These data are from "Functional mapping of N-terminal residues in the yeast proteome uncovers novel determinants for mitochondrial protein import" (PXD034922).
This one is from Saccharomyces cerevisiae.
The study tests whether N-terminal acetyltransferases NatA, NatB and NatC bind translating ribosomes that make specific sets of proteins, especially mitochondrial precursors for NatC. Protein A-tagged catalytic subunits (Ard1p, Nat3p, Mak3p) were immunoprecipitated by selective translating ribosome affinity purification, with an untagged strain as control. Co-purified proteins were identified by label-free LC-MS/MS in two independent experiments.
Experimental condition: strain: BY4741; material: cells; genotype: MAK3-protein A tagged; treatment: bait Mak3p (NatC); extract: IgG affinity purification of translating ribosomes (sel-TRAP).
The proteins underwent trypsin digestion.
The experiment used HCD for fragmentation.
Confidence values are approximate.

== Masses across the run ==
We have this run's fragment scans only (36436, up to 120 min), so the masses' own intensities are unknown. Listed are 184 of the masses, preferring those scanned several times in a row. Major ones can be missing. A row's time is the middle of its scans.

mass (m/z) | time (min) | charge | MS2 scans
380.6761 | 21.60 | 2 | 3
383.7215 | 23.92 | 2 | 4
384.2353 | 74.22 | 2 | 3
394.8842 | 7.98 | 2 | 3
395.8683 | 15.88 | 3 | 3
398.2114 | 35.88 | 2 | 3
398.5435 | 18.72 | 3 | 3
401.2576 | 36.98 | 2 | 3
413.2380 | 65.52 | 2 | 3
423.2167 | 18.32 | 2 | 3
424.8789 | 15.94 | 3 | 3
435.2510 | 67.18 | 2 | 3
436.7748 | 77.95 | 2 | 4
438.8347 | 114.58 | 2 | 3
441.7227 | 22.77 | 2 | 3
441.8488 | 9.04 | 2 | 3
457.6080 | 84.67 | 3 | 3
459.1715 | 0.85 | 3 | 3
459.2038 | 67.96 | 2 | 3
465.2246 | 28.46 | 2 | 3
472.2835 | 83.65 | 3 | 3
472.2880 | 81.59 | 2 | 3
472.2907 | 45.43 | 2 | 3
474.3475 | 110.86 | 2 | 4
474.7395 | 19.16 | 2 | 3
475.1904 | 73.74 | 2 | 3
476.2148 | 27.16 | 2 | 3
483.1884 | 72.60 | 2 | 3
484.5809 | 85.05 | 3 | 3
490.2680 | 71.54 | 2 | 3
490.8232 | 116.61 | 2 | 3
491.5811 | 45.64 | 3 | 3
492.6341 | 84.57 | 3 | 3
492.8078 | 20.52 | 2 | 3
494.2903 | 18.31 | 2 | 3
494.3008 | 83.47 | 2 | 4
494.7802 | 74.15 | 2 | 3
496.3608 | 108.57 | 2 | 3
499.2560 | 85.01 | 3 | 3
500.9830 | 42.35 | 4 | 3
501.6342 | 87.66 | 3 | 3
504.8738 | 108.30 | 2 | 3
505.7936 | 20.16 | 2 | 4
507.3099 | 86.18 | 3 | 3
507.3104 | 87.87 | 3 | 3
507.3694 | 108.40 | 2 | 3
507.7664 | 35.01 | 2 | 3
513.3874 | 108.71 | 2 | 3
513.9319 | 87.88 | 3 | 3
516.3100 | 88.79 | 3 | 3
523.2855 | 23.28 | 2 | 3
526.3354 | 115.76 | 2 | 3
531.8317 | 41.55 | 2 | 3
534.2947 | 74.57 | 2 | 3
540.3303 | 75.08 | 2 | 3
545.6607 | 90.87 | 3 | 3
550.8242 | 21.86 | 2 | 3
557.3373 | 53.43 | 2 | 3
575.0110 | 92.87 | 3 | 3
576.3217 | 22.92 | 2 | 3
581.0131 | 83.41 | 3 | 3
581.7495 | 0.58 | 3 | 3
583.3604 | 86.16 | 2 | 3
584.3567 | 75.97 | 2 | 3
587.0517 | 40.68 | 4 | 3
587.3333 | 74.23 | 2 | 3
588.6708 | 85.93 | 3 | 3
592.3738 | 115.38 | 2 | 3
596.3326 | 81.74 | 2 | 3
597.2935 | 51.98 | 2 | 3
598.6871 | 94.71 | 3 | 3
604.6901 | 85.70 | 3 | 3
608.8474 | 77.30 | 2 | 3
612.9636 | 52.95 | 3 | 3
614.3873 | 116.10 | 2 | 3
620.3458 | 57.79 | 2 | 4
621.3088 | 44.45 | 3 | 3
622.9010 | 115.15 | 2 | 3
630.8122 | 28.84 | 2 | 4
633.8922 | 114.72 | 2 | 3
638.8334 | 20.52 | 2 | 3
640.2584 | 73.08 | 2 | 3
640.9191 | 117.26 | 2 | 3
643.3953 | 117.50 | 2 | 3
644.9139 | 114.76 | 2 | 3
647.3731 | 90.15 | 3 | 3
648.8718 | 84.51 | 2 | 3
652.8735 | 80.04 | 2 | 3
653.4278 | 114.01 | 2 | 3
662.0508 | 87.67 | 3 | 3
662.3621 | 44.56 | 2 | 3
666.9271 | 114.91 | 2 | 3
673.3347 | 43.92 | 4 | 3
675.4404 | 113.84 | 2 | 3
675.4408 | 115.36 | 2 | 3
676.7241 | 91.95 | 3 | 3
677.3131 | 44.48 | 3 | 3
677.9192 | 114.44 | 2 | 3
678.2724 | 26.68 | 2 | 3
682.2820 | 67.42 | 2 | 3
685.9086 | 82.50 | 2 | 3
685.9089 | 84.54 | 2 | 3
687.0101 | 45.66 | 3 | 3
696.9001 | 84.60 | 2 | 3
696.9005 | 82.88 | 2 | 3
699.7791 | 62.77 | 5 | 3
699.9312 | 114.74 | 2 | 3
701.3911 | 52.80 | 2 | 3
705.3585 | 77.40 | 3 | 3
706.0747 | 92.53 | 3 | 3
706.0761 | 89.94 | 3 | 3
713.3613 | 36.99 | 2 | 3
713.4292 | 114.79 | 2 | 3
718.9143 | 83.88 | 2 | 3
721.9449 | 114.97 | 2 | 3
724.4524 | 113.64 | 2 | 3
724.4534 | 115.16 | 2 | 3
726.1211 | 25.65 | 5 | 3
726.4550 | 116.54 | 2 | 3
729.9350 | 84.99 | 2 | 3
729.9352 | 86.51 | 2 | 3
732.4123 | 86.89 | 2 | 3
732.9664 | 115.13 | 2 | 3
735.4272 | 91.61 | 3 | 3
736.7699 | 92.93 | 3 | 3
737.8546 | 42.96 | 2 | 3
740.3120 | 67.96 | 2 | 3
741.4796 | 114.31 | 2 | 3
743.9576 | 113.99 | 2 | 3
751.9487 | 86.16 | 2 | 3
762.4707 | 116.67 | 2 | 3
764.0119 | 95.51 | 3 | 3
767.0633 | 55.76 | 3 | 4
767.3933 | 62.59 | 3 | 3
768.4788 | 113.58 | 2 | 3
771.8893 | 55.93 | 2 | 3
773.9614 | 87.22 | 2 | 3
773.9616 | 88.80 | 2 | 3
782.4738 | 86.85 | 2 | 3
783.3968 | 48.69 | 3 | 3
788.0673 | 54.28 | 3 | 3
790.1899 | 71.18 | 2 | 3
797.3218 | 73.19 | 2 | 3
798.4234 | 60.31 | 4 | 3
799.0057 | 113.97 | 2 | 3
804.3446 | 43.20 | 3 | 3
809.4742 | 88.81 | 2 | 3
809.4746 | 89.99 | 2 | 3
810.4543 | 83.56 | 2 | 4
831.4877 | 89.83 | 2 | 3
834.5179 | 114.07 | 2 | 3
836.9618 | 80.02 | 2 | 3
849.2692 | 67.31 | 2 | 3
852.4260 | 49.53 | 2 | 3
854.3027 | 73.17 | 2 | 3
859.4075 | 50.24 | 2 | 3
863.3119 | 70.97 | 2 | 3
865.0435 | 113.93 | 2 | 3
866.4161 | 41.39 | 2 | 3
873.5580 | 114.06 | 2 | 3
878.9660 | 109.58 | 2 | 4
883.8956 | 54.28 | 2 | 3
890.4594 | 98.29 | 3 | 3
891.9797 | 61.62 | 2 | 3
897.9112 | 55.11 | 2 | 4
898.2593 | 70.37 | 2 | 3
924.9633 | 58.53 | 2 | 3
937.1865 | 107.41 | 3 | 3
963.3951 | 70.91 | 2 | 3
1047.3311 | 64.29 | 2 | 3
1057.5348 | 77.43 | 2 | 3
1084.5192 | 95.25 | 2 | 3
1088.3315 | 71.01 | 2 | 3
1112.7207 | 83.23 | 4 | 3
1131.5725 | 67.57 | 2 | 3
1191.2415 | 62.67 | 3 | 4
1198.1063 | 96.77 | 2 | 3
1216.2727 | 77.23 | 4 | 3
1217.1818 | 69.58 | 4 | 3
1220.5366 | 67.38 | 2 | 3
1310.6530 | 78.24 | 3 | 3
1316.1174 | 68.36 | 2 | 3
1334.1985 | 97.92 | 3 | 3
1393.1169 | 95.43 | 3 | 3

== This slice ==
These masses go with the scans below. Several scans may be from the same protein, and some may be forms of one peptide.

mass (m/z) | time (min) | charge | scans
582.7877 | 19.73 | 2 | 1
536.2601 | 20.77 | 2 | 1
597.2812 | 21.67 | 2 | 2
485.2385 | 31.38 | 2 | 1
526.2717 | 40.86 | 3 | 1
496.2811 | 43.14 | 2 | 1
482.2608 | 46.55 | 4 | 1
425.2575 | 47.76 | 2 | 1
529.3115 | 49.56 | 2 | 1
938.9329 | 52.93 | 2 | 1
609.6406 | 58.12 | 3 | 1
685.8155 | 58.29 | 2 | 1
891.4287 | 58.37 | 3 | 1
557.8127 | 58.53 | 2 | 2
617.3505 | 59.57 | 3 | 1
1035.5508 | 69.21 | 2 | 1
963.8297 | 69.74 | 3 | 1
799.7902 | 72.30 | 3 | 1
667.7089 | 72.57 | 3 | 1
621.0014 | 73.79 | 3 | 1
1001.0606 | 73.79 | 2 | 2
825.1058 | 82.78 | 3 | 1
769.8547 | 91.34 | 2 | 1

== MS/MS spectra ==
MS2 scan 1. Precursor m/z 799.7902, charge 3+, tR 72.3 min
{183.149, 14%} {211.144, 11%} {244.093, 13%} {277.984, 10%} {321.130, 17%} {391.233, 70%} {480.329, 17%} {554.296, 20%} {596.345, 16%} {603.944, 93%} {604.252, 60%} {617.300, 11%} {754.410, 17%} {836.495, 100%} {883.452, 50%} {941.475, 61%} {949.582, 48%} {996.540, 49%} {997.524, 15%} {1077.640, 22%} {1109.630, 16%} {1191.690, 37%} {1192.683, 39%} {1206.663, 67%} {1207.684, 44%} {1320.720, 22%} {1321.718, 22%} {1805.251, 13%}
Peak annotations: 391.233: y3 +PFK; 554.296: y4 +Y; 754.410: y6 +SI; 883.452: y7 +E; 996.540: y8 +I; 1109.630: y9 +L; 1206.663: y10 +P; 1320.720: y11 +N; 480.329: b4; 836.495: b8; 949.582: b9 +L; 1077.640: b10 +Q; 1191.690: b11 +N; 596.345: b11^2; 183.149: int(PL-CO); 211.144: int(PL); 1192.683: b11 iso1; 1321.718: y11 iso1
Match: LRPLPTSALQNPLIESIYPFK
Chance of being right: 99%
Protein: RQC trigger complex helicase SLH1 (SLH1, P53327)

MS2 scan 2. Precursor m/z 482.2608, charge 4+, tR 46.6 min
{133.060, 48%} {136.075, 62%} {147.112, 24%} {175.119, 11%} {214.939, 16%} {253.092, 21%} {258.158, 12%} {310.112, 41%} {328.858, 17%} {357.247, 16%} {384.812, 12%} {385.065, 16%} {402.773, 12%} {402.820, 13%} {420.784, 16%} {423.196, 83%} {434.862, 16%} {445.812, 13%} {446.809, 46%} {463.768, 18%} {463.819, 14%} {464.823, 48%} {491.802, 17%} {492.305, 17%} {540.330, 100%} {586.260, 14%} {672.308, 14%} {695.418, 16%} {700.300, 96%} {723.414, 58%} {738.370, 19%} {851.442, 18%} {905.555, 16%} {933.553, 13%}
Peak annotations: 147.112: y1 +K; 357.247: y3 +PL; 491.802: y9^2; 540.330: y10^2 +P; 253.092: b2 +DH; 310.112: b3 +G; 423.196: b4 +L; 586.260: b5 +Y; 700.300: b6 +N; 672.308: a6; 136.075: Y immonium; 492.305: y9^2 iso1
Match: DHGLYNFPSSVRPVPLK
Chance of being right: 99%
Protein: RQC trigger complex helicase SLH1 (SLH1, P53327)

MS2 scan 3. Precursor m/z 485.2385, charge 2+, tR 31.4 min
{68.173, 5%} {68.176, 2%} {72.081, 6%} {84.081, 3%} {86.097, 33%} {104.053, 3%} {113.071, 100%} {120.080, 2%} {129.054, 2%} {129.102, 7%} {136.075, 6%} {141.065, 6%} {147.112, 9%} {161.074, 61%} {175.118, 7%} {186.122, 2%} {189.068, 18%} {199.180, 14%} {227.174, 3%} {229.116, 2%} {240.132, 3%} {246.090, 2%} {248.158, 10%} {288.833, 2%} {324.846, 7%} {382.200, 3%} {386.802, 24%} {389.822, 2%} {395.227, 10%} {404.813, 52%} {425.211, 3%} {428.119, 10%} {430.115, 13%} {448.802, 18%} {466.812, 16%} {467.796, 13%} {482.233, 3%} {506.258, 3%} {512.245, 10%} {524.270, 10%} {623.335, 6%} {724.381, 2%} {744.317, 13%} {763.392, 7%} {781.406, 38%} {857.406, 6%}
Peak annotations: 147.112: y1 +K; 248.158: y2 +T; 395.227: y3 +F; 524.270: y4 +E; 623.335: y5 +V; 724.381: y6 +T; 781.406: y7 +G; 189.068: b2 +GM; 246.090: b3 +G; 129.102: y1-H2O; 506.258: y4-H2O; 763.392: y7-H2O; 382.200: y7-H2O^2; 161.074: a2; 72.081: V immonium; 84.081: K-NH3 immonium; 104.053: M immonium; 120.080: F immonium
Match: GMGTVEFTK
Chance of being right: 99%
Protein: Serine/arginine (SR)-type shuttling mRNA binding protein GBP2 (GBP2, P25555)

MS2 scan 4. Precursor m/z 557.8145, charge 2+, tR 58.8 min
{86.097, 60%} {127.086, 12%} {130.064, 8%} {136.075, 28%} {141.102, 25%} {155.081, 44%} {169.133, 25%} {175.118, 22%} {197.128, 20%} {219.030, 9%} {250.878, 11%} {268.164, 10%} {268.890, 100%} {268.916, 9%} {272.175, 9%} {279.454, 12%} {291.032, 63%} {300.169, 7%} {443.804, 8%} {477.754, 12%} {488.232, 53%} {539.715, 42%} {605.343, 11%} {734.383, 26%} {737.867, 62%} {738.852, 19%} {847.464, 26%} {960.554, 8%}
Peak annotations: 175.118: y1 +R; 605.343: y5; 734.383: y6 +E; 847.464: y7 +L; 960.554: y8 +I; 155.081: b2 +GP; 268.164: b3 +I; 127.086: a2; 86.097: L/I immonium
Match: GPILEMIVSR
Chance of being right: 90%
Protein: RQC trigger complex helicase SLH1 (SLH1, P53327)

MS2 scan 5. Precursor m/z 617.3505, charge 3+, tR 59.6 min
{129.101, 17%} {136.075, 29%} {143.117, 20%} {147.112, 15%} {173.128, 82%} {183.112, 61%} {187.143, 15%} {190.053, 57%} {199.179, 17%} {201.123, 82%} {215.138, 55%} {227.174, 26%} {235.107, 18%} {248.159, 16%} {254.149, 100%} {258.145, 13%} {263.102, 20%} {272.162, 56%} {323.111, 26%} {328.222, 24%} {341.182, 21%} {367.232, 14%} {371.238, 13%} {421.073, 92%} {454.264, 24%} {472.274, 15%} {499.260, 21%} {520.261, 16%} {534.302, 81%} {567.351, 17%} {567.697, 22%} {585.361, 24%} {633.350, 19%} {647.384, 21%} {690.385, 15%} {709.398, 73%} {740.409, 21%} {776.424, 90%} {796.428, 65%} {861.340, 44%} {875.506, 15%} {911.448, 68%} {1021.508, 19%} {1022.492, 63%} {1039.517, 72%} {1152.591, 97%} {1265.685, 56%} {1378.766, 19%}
Peak annotations: 147.112: y1 +K; 248.159: y2 +T; 499.260: y4 +HN; 709.398: y6 +PL; 796.428: y7 +S; 911.448: y8 +D; 1039.517: y9 +Q; 520.261: y9^2; 1152.591: y10 +I; 1265.685: y11 +L; 633.350: y11^2; 1378.766: y12 +L; 740.409: y13^2 +T; 201.123: b2 +IS; 272.162: b3 +A; 472.274: b5 +VT; 585.361: b6 +L; 129.101: y1-H2O; 1021.508: y9-H2O; 1022.492: y9-NH3; 183.112: b2-H2O; 254.149: b3-H2O; 454.264: b5-H2O; 567.351: b6-H2O; 173.128: a2; 187.143: int(TL-CO); 199.179: int(LL-CO); 215.138: int(TL); 227.174: int(LL); 258.145: int(SAV); 328.222: int(TLL)
Match: ISAVTLLIQDSPLHNTK
Chance of being right: 99%
Protein: Ribosome biogenesis protein MAK21 (MAK21, Q12176)

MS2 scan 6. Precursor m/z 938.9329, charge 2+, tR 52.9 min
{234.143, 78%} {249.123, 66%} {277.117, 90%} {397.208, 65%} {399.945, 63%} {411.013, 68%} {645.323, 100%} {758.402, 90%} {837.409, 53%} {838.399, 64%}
Peak annotations: 234.143: y2 +SK; 397.208: y3 +Y; 645.323: y5 +TF; 758.402: y6 +L; 277.117: b2 +FE; 249.123: a2
Match: FEEQENNEVLTFYSK
Chance of being right: 90%
Protein: RQC trigger complex helicase SLH1 (SLH1, P53327)

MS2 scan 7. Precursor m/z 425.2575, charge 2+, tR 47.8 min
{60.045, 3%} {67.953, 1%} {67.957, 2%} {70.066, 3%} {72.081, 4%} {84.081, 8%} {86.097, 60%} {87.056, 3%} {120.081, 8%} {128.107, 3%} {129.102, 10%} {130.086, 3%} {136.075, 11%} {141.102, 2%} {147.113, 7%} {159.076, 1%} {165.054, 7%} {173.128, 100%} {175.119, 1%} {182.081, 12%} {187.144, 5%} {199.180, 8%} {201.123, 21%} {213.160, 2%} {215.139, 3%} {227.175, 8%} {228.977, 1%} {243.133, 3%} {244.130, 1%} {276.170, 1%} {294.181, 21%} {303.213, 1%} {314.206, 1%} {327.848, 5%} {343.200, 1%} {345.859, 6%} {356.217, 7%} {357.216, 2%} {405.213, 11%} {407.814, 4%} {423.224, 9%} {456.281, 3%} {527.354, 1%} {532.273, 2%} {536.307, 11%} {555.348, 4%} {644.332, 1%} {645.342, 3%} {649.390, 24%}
Peak annotations: 147.113: y1 +K; 294.181: y2 +F; 423.224: y3 +E; 536.307: y4 +I; 649.390: y5 +I; 201.123: b2 +SI; 314.206: b3 +I; 129.102: y1-H2O; 130.086: y1-NH3; 276.170: y2-H2O; 405.213: y3-H2O; 60.045: a1; 173.128: a2; 199.180: int(II-CO); 215.139: int(IE-CO); 227.175: int(II); 243.133: int(IE); 356.217: int(IIE); 84.081: K-NH3 immonium; 86.097: L/I immonium; 120.081: F immonium
Match: SIIIEFK
Chance of being right: 95%
Protein: RNA-binding protein NAB6 (NAB6, Q03735)

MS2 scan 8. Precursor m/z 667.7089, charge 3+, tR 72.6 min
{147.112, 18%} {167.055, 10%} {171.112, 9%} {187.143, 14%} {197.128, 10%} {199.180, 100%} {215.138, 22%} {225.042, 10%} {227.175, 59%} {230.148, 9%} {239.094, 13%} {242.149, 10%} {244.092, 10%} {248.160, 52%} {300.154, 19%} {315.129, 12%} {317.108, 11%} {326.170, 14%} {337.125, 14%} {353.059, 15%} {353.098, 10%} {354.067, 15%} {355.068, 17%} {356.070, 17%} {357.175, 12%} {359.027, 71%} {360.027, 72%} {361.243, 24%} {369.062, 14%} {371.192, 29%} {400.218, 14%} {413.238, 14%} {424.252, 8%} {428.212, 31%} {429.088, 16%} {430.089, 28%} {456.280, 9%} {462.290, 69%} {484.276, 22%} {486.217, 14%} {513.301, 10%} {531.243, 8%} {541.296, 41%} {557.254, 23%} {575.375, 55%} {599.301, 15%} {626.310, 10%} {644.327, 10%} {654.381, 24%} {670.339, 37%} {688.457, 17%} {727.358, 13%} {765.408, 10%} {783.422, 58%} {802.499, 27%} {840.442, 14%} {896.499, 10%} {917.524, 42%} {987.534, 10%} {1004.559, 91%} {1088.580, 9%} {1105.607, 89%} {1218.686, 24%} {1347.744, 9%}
Peak annotations: 147.112: y1 +K; 248.160: y2 +T; 361.243: y3 +I; 171.112: b2 +GI; 300.154: b3 +E; 428.212: b4 +Q; 541.296: b5 +L; 670.339: b6 +E; 230.148: y2-H2O; 400.218: a4; 513.301: a5
Match: GIEQLESAIEKITEVITK
Chance of being right: 90%
Protein: Eukaryotic translation initiation factor 2 subunit alpha (SUI2, P20459)

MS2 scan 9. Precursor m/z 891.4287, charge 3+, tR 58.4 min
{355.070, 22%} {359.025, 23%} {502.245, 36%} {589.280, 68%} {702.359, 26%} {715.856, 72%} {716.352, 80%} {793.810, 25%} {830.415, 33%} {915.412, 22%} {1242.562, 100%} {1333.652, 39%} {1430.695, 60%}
Peak annotations: 502.245: y4; 589.280: y5 +S; 702.359: y6 +L; 1333.652: y11; 1430.695: y12 +P; 715.856: y12^2; 1242.562: b11; 716.352: y12^2 iso1
Match: LPPPTNEESYNPPEEYLLSPEEK
Chance of being right: 60%
Protein: Ribosome biogenesis protein ERB1 (ERB1, Q04660), if the peptide is right

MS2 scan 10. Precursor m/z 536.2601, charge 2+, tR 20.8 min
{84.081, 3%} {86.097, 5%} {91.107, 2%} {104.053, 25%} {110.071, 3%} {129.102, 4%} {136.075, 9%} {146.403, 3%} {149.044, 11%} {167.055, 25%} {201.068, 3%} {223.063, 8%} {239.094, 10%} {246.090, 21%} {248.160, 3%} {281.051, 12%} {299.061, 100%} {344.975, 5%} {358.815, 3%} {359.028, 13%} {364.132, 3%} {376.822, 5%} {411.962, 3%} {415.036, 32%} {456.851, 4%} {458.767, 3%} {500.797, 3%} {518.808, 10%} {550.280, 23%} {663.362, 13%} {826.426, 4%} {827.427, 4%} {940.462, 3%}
Peak annotations: 248.160: y2 +TK; 550.280: y5 +SSQ; 663.362: y6 +I; 826.426: y7 +Y; 940.462: y8 +N; 246.090: b2 +MN; 129.102: y1-H2O; 84.081: K-NH3 immonium; 86.097: L/I immonium; 104.053: M immonium; 136.075: Y immonium
Match: MNYISSQTK
Chance of being right: 99%
Protein: RQC trigger complex helicase SLH1 (SLH1, P53327)

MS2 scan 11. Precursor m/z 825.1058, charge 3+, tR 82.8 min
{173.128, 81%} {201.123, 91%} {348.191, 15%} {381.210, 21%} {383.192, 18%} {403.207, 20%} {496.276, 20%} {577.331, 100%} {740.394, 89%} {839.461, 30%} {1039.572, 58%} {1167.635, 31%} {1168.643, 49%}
Peak annotations: 381.210: y3 +AYK; 577.331: y5 +PV; 740.394: y6 +Y; 839.461: y7 +V; 1039.572: y9 +SL; 1167.635: y10 +Q; 201.123: b2 +TV; 348.191: b3 +F; 173.128: a2
Match: TVFPYETLNQIQSLVYPVAYK
Chance of being right: 90%
Protein: RQC trigger complex helicase SLH1 (SLH1, P53327)

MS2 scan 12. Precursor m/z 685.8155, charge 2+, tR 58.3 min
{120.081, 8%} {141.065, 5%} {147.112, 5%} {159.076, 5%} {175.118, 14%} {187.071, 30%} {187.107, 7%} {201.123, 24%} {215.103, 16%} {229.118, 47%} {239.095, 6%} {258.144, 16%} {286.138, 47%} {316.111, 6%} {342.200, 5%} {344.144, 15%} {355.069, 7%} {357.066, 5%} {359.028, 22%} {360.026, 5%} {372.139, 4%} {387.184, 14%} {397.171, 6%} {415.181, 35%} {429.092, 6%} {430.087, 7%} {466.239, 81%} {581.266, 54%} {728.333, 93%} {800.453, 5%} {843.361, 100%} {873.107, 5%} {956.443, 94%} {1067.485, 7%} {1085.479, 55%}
Peak annotations: 175.118: y1 +R; 466.239: y4 +GFS; 581.266: y5 +N(+0.98); 728.333: y6 +F; 843.361: y7 +D; 956.443: y8 +L; 1085.479: y9 +E; 187.071: b2 +AD; 286.138: b3 +V; 415.181: b4 +E; 397.171: b4-H2O; 159.076: a2; 258.144: a3; 387.184: a4; 187.107: int(DV-CO); 201.123: int(VE-CO); 215.103: int(DV); 229.118: int(VE); 342.200: int(VEL); 344.144: int(DVE); 120.081: F immonium
Match: ADVELDFN(+0.98)GFSR
Chance of being right: 99%
Protein: Serine/arginine (SR)-type shuttling mRNA binding protein GBP2 (GBP2, P25555)

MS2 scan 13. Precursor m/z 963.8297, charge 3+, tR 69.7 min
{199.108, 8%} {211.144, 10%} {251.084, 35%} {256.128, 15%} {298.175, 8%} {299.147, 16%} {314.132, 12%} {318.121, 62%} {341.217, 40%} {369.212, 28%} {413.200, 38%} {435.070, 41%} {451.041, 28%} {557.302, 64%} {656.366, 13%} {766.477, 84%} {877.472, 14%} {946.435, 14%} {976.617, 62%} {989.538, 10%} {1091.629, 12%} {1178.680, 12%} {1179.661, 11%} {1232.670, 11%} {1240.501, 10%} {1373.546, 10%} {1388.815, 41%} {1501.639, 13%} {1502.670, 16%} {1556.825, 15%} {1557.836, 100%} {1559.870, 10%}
Peak annotations: 766.477: y7; 976.617: y9 +PL; 1091.629: y10 +D; 1178.680: y11 +S; 1388.815: y13 +PL; 1501.639: b12; 1240.501: b10-NH3; 298.175: int(PLS); 413.200: int(PLSD)
Match: QLNNQHEMDFMIPLSDPLPPQVVVK
Chance of being right: 60%
Protein: RQC trigger complex helicase SLH1 (SLH1, P53327), if the peptide is right

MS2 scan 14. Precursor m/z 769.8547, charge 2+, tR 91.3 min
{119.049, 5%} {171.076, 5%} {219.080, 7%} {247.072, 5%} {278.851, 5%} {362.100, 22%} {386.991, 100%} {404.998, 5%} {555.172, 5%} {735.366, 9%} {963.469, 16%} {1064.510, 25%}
Peak annotations: 735.366: y6; 963.469: y8 +DI; 1064.510: y9 +T; 247.072: b2 +DM; 362.100: b3 +D; 219.080: a2
Match: DMDLTDILQMMGR
Chance of being right: 90%
Protein: RQC trigger complex helicase SLH1 (SLH1, P53327)

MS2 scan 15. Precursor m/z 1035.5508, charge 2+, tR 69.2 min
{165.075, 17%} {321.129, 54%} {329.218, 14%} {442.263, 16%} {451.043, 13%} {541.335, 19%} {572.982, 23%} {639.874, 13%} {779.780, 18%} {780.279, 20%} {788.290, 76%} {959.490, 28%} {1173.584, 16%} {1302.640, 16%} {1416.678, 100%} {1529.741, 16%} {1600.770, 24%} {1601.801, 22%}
Peak annotations: 959.490: y8; 1173.584: y10 +DV; 1302.640: y11 +E; 1416.678: y12 +N; 1529.741: y13 +I; 1600.770: y14 +A; 541.335: b6
Match: VSGIIAINEDVSPAELTWR
Chance of being right: 90%
Protein: General transcription and DNA repair factor IIH subunit TFB1 (TFB1, P32776)

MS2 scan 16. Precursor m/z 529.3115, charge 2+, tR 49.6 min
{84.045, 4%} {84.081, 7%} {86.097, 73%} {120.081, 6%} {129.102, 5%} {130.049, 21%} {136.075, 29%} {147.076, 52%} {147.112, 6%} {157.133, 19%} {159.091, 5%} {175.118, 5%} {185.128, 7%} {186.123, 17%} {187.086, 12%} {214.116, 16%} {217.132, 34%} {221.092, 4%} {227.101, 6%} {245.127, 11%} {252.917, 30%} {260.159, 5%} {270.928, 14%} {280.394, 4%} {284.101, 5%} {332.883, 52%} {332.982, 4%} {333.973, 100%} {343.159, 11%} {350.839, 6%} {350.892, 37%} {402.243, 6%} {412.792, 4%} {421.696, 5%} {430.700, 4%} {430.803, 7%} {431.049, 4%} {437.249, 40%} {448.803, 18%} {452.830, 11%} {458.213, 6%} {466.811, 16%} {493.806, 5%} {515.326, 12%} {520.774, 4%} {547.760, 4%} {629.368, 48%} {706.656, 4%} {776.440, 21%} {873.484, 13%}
Peak annotations: 175.118: y1 +R; 402.243: y3 +QV; 515.326: y4 +I; 629.368: y5 +N; 776.440: y6 +F; 873.484: y7 +P; 437.249: y7^2; 185.128: b2 +LA; 157.133: a2; 84.045: Q-NH3 immonium; 86.097: L/I immonium; 120.081: F immonium
Match: LAPFNIQVR
Chance of being right: 99%
Protein: RQC trigger complex helicase SLH1 (SLH1, P53327)

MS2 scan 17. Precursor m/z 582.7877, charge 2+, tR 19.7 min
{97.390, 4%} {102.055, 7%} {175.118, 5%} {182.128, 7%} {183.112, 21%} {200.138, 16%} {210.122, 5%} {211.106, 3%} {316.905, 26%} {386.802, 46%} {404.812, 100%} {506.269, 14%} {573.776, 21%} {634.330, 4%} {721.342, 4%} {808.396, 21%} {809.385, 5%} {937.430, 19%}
Peak annotations: 175.118: y1 +R; 506.269: y4 +SMI; 634.330: y5 +Q; 808.396: y7 +SS; 937.430: y8 +E; 210.122: b2-H2O; 211.106: b2-NH3; 200.138: a2; 573.776: precursor-H2O^2; 102.055: E immonium
Match: QVESSQSMIR
Chance of being right: 99%
Protein: RQC trigger complex helicase SLH1 (SLH1, P53327)

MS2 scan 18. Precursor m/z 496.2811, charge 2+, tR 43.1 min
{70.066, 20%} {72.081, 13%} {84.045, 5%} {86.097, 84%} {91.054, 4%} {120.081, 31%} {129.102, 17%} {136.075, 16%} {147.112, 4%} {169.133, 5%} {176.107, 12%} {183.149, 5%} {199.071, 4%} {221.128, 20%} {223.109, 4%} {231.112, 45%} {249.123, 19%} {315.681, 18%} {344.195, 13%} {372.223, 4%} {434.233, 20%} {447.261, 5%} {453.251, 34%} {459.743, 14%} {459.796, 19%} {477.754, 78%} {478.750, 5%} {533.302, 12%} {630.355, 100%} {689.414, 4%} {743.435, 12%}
Peak annotations: 434.233: y4; 533.302: y5 +V; 630.355: y6 +P; 315.681: y6^2; 743.435: y7 +L; 372.223: y7^2; 249.123: b2 +FT; 231.112: b2-H2O; 344.195: b3-H2O; 221.128: a2; 70.066: P immonium; 72.081: V immonium; 86.097: L/I immonium; 120.081: F immonium
Match: FTLPVGTTR
Chance of being right: 99%
Protein: RQC trigger complex helicase SLH1 (SLH1, P53327)

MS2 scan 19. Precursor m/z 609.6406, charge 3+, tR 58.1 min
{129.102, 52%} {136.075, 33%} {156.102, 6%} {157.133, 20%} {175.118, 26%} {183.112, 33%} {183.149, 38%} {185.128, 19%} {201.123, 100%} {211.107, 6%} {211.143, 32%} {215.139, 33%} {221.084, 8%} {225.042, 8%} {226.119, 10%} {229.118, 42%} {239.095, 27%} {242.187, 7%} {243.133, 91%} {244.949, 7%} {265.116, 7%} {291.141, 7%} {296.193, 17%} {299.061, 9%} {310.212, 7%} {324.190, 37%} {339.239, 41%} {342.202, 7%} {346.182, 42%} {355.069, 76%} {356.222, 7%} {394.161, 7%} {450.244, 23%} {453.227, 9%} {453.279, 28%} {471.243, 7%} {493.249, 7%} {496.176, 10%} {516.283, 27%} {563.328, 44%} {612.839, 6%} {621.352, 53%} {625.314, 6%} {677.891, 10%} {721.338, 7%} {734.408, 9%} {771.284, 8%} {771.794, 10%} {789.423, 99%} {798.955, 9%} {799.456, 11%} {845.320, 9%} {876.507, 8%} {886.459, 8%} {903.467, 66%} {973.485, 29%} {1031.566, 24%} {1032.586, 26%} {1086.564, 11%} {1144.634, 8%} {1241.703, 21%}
Peak annotations: 175.118: y1 +R; 886.459: y7; 973.485: y8 +S; 1086.564: y9 +L; 625.314: y10^2 +Y; 185.128: b2 +IA; 157.133: a2; 136.075: Y immonium
Match: IAYTEYLSAINFHER
Chance of being right: 90%
Protein: Inhibitory regulator protein IRA2 (IRA2, P19158)

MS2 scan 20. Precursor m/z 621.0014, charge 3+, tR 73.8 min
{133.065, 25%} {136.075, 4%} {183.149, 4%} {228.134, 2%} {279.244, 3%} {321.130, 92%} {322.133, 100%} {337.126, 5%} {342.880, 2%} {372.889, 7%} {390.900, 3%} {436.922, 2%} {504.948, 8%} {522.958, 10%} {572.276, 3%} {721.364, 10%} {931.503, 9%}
Peak annotations: 721.364: y6; 931.503: y8 +PI; 228.134: b2 +IN
Match: INIEAEIFPITTNVMR
Chance of being right: 60%
Protein: RQC trigger complex helicase SLH1 (SLH1, P53327), if the peptide is right

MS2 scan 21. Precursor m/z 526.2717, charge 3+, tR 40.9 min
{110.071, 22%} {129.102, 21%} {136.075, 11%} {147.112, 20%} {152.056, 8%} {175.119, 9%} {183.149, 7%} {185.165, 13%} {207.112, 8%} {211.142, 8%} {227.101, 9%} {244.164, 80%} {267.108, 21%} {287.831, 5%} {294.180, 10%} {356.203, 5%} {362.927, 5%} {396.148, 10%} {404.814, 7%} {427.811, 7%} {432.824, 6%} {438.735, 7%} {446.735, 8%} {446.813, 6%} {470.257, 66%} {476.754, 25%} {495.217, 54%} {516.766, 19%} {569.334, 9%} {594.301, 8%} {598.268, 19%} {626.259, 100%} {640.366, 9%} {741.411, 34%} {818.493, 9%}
Peak annotations: 147.112: y1 +K; 244.164: y2 +P; 470.257: y4 +PE; 569.334: y5 +V; 640.366: y6 +A; 741.411: y7 +T; 267.108: b2 +HE; 396.148: b3 +E; 495.217: b4 +V; 626.259: b5 +M; 129.102: y1-H2O; 183.149: int(PL-CO); 211.142: int(PL); 227.101: int(PE); 110.071: H immonium
Match: HEEVMPLTAVPEPK
Chance of being right: 99%
Protein: Ribosome biogenesis protein ERB1 (ERB1, Q04660)

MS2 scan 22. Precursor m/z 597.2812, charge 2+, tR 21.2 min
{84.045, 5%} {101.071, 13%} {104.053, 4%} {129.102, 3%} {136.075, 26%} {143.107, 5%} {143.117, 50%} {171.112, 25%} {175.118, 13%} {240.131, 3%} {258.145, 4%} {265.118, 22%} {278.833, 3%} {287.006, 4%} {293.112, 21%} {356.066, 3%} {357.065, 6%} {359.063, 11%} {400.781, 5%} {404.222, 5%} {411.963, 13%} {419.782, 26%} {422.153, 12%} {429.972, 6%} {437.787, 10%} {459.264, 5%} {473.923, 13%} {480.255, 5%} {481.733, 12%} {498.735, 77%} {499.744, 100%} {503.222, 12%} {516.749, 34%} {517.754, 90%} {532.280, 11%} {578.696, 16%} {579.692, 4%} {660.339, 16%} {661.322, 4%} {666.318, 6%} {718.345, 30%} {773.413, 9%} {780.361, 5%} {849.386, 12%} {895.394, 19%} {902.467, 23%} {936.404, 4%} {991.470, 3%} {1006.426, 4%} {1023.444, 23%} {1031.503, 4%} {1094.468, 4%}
Peak annotations: 175.118: y1 +R; 459.264: y4 +IGN; 661.322: y6 +SD; 718.345: y7 +G; 849.386: y8 +M; 936.404: y9 +S; 1023.444: y10 +S; 171.112: b2 +VA; 258.145: b3 +S; 1006.426: y10-NH3; 503.222: y10-H2O^2; 240.131: b3-H2O; 143.117: a2; 104.053: M immonium
Match: VASSMGSDIGNR
Chance of being right: 99%
Protein: RNA-binding protein NAB6 (NAB6, Q03735)
Probably co-isolated: YEELQQTAGR [z=2] - 293.112: b2; 404.222: y4; 422.153: b3; 532.280: y5; 660.339: y6; 902.467: y8; 1031.503: y9

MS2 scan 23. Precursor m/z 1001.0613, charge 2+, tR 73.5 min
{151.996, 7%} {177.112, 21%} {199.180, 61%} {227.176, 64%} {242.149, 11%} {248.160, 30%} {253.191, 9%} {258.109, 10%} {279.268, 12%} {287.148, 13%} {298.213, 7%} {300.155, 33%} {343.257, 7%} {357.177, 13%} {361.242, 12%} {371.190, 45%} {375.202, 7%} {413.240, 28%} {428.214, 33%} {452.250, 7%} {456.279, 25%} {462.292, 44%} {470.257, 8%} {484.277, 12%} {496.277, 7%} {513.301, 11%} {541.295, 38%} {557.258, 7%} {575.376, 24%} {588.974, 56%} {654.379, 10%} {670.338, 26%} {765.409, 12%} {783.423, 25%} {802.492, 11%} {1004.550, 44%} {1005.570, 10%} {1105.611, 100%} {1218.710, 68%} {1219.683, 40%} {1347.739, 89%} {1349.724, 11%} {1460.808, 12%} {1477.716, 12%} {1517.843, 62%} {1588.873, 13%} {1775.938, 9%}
Same neutral mass as scan 8, in a different charge state. The peaks in common include that scan's b3, b4, b5, b6, y2 and y3.
Peak annotations: 248.160: y2 +TK; 361.242: y3 +I; 1460.808: y13; 300.155: b3 +GIE; 428.214: b4 +Q; 541.295: b5 +L; 670.338: b6 +E; 513.301: a5
Match: GIEQLESAIEKITEVITK
Chance of being right: 90%
Protein: Eukaryotic translation initiation factor 2 subunit alpha (SUI2, P20459)

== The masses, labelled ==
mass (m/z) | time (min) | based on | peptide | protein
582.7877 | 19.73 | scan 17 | QVESSQSMIR | SLH1
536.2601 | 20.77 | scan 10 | MNYISSQTK | SLH1
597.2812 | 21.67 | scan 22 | VASSMGSDIGNR | NAB6
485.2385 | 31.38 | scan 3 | GMGTVEFTK | GBP2
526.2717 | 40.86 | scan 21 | HEEVMPLTAVPEPK | ERB1
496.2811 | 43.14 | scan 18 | FTLPVGTTR | SLH1
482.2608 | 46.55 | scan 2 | DHGLYNFPSSVRPVPLK | SLH1
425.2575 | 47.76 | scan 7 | SIIIEFK | NAB6
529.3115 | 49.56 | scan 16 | LAPFNIQVR | SLH1
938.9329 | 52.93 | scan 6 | FEEQENNEVLTFYSK | SLH1
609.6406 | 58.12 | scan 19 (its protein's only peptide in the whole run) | IAYTEYLSAINFHER | IRA2 (rests on one peptide)
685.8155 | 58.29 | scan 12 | ADVELDFN(+0.98)GFSR | GBP2
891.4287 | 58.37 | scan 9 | LPPPTNEESYNPPEEYLLSPEEK (uncertain) | ERB1, if the peptide is right
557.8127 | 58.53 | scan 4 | GPILEMIVSR | SLH1
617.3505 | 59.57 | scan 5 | ISAVTLLIQDSPLHNTK | MAK21
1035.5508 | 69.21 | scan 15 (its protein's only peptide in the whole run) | VSGIIAINEDVSPAELTWR | TFB1 (rests on one peptide)
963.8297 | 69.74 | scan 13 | QLNNQHEMDFMIPLSDPLPPQVVVK (uncertain) | SLH1, if the peptide is right
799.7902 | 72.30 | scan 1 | LRPLPTSALQNPLIESIYPFK | SLH1
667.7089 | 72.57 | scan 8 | GIEQLESAIEKITEVITK | SUI2
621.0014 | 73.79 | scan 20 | INIEAEIFPITTNVMR (uncertain) | SLH1, if the peptide is right
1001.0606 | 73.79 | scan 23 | GIEQLESAIEKITEVITK | SUI2
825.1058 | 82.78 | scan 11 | TVFPYETLNQIQSLVYPVAYK | SLH1
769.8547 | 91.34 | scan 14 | DMDLTDILQMMGR | SLH1

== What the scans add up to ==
- Scans 1, 2, 4, 6, 10, 11, 14, 16, 17 and 18: 10 peptides of RQC trigger complex helicase SLH1 (SLH1, P53327). These scans cover residues 234-242, 281-301, 370-378, 450-459, 1118-1138, 1276-1294, 1320-1336, 1492-1504 and 1865-1879 of its 1967 residues. Scans 13 and 20 may belong here too.
- Scans 3 and 12: 2 peptides of Serine/arginine (SR)-type shuttling mRNA binding protein GBP2 (GBP2, P25555). These scans cover residues 162-170 and 248-259 of its 427 residues.
- Scans 7 and 22: 2 peptides of RNA-binding protein NAB6 (NAB6, Q03735). These scans cover residues 352-358 and 642-653 of its 1134 residues.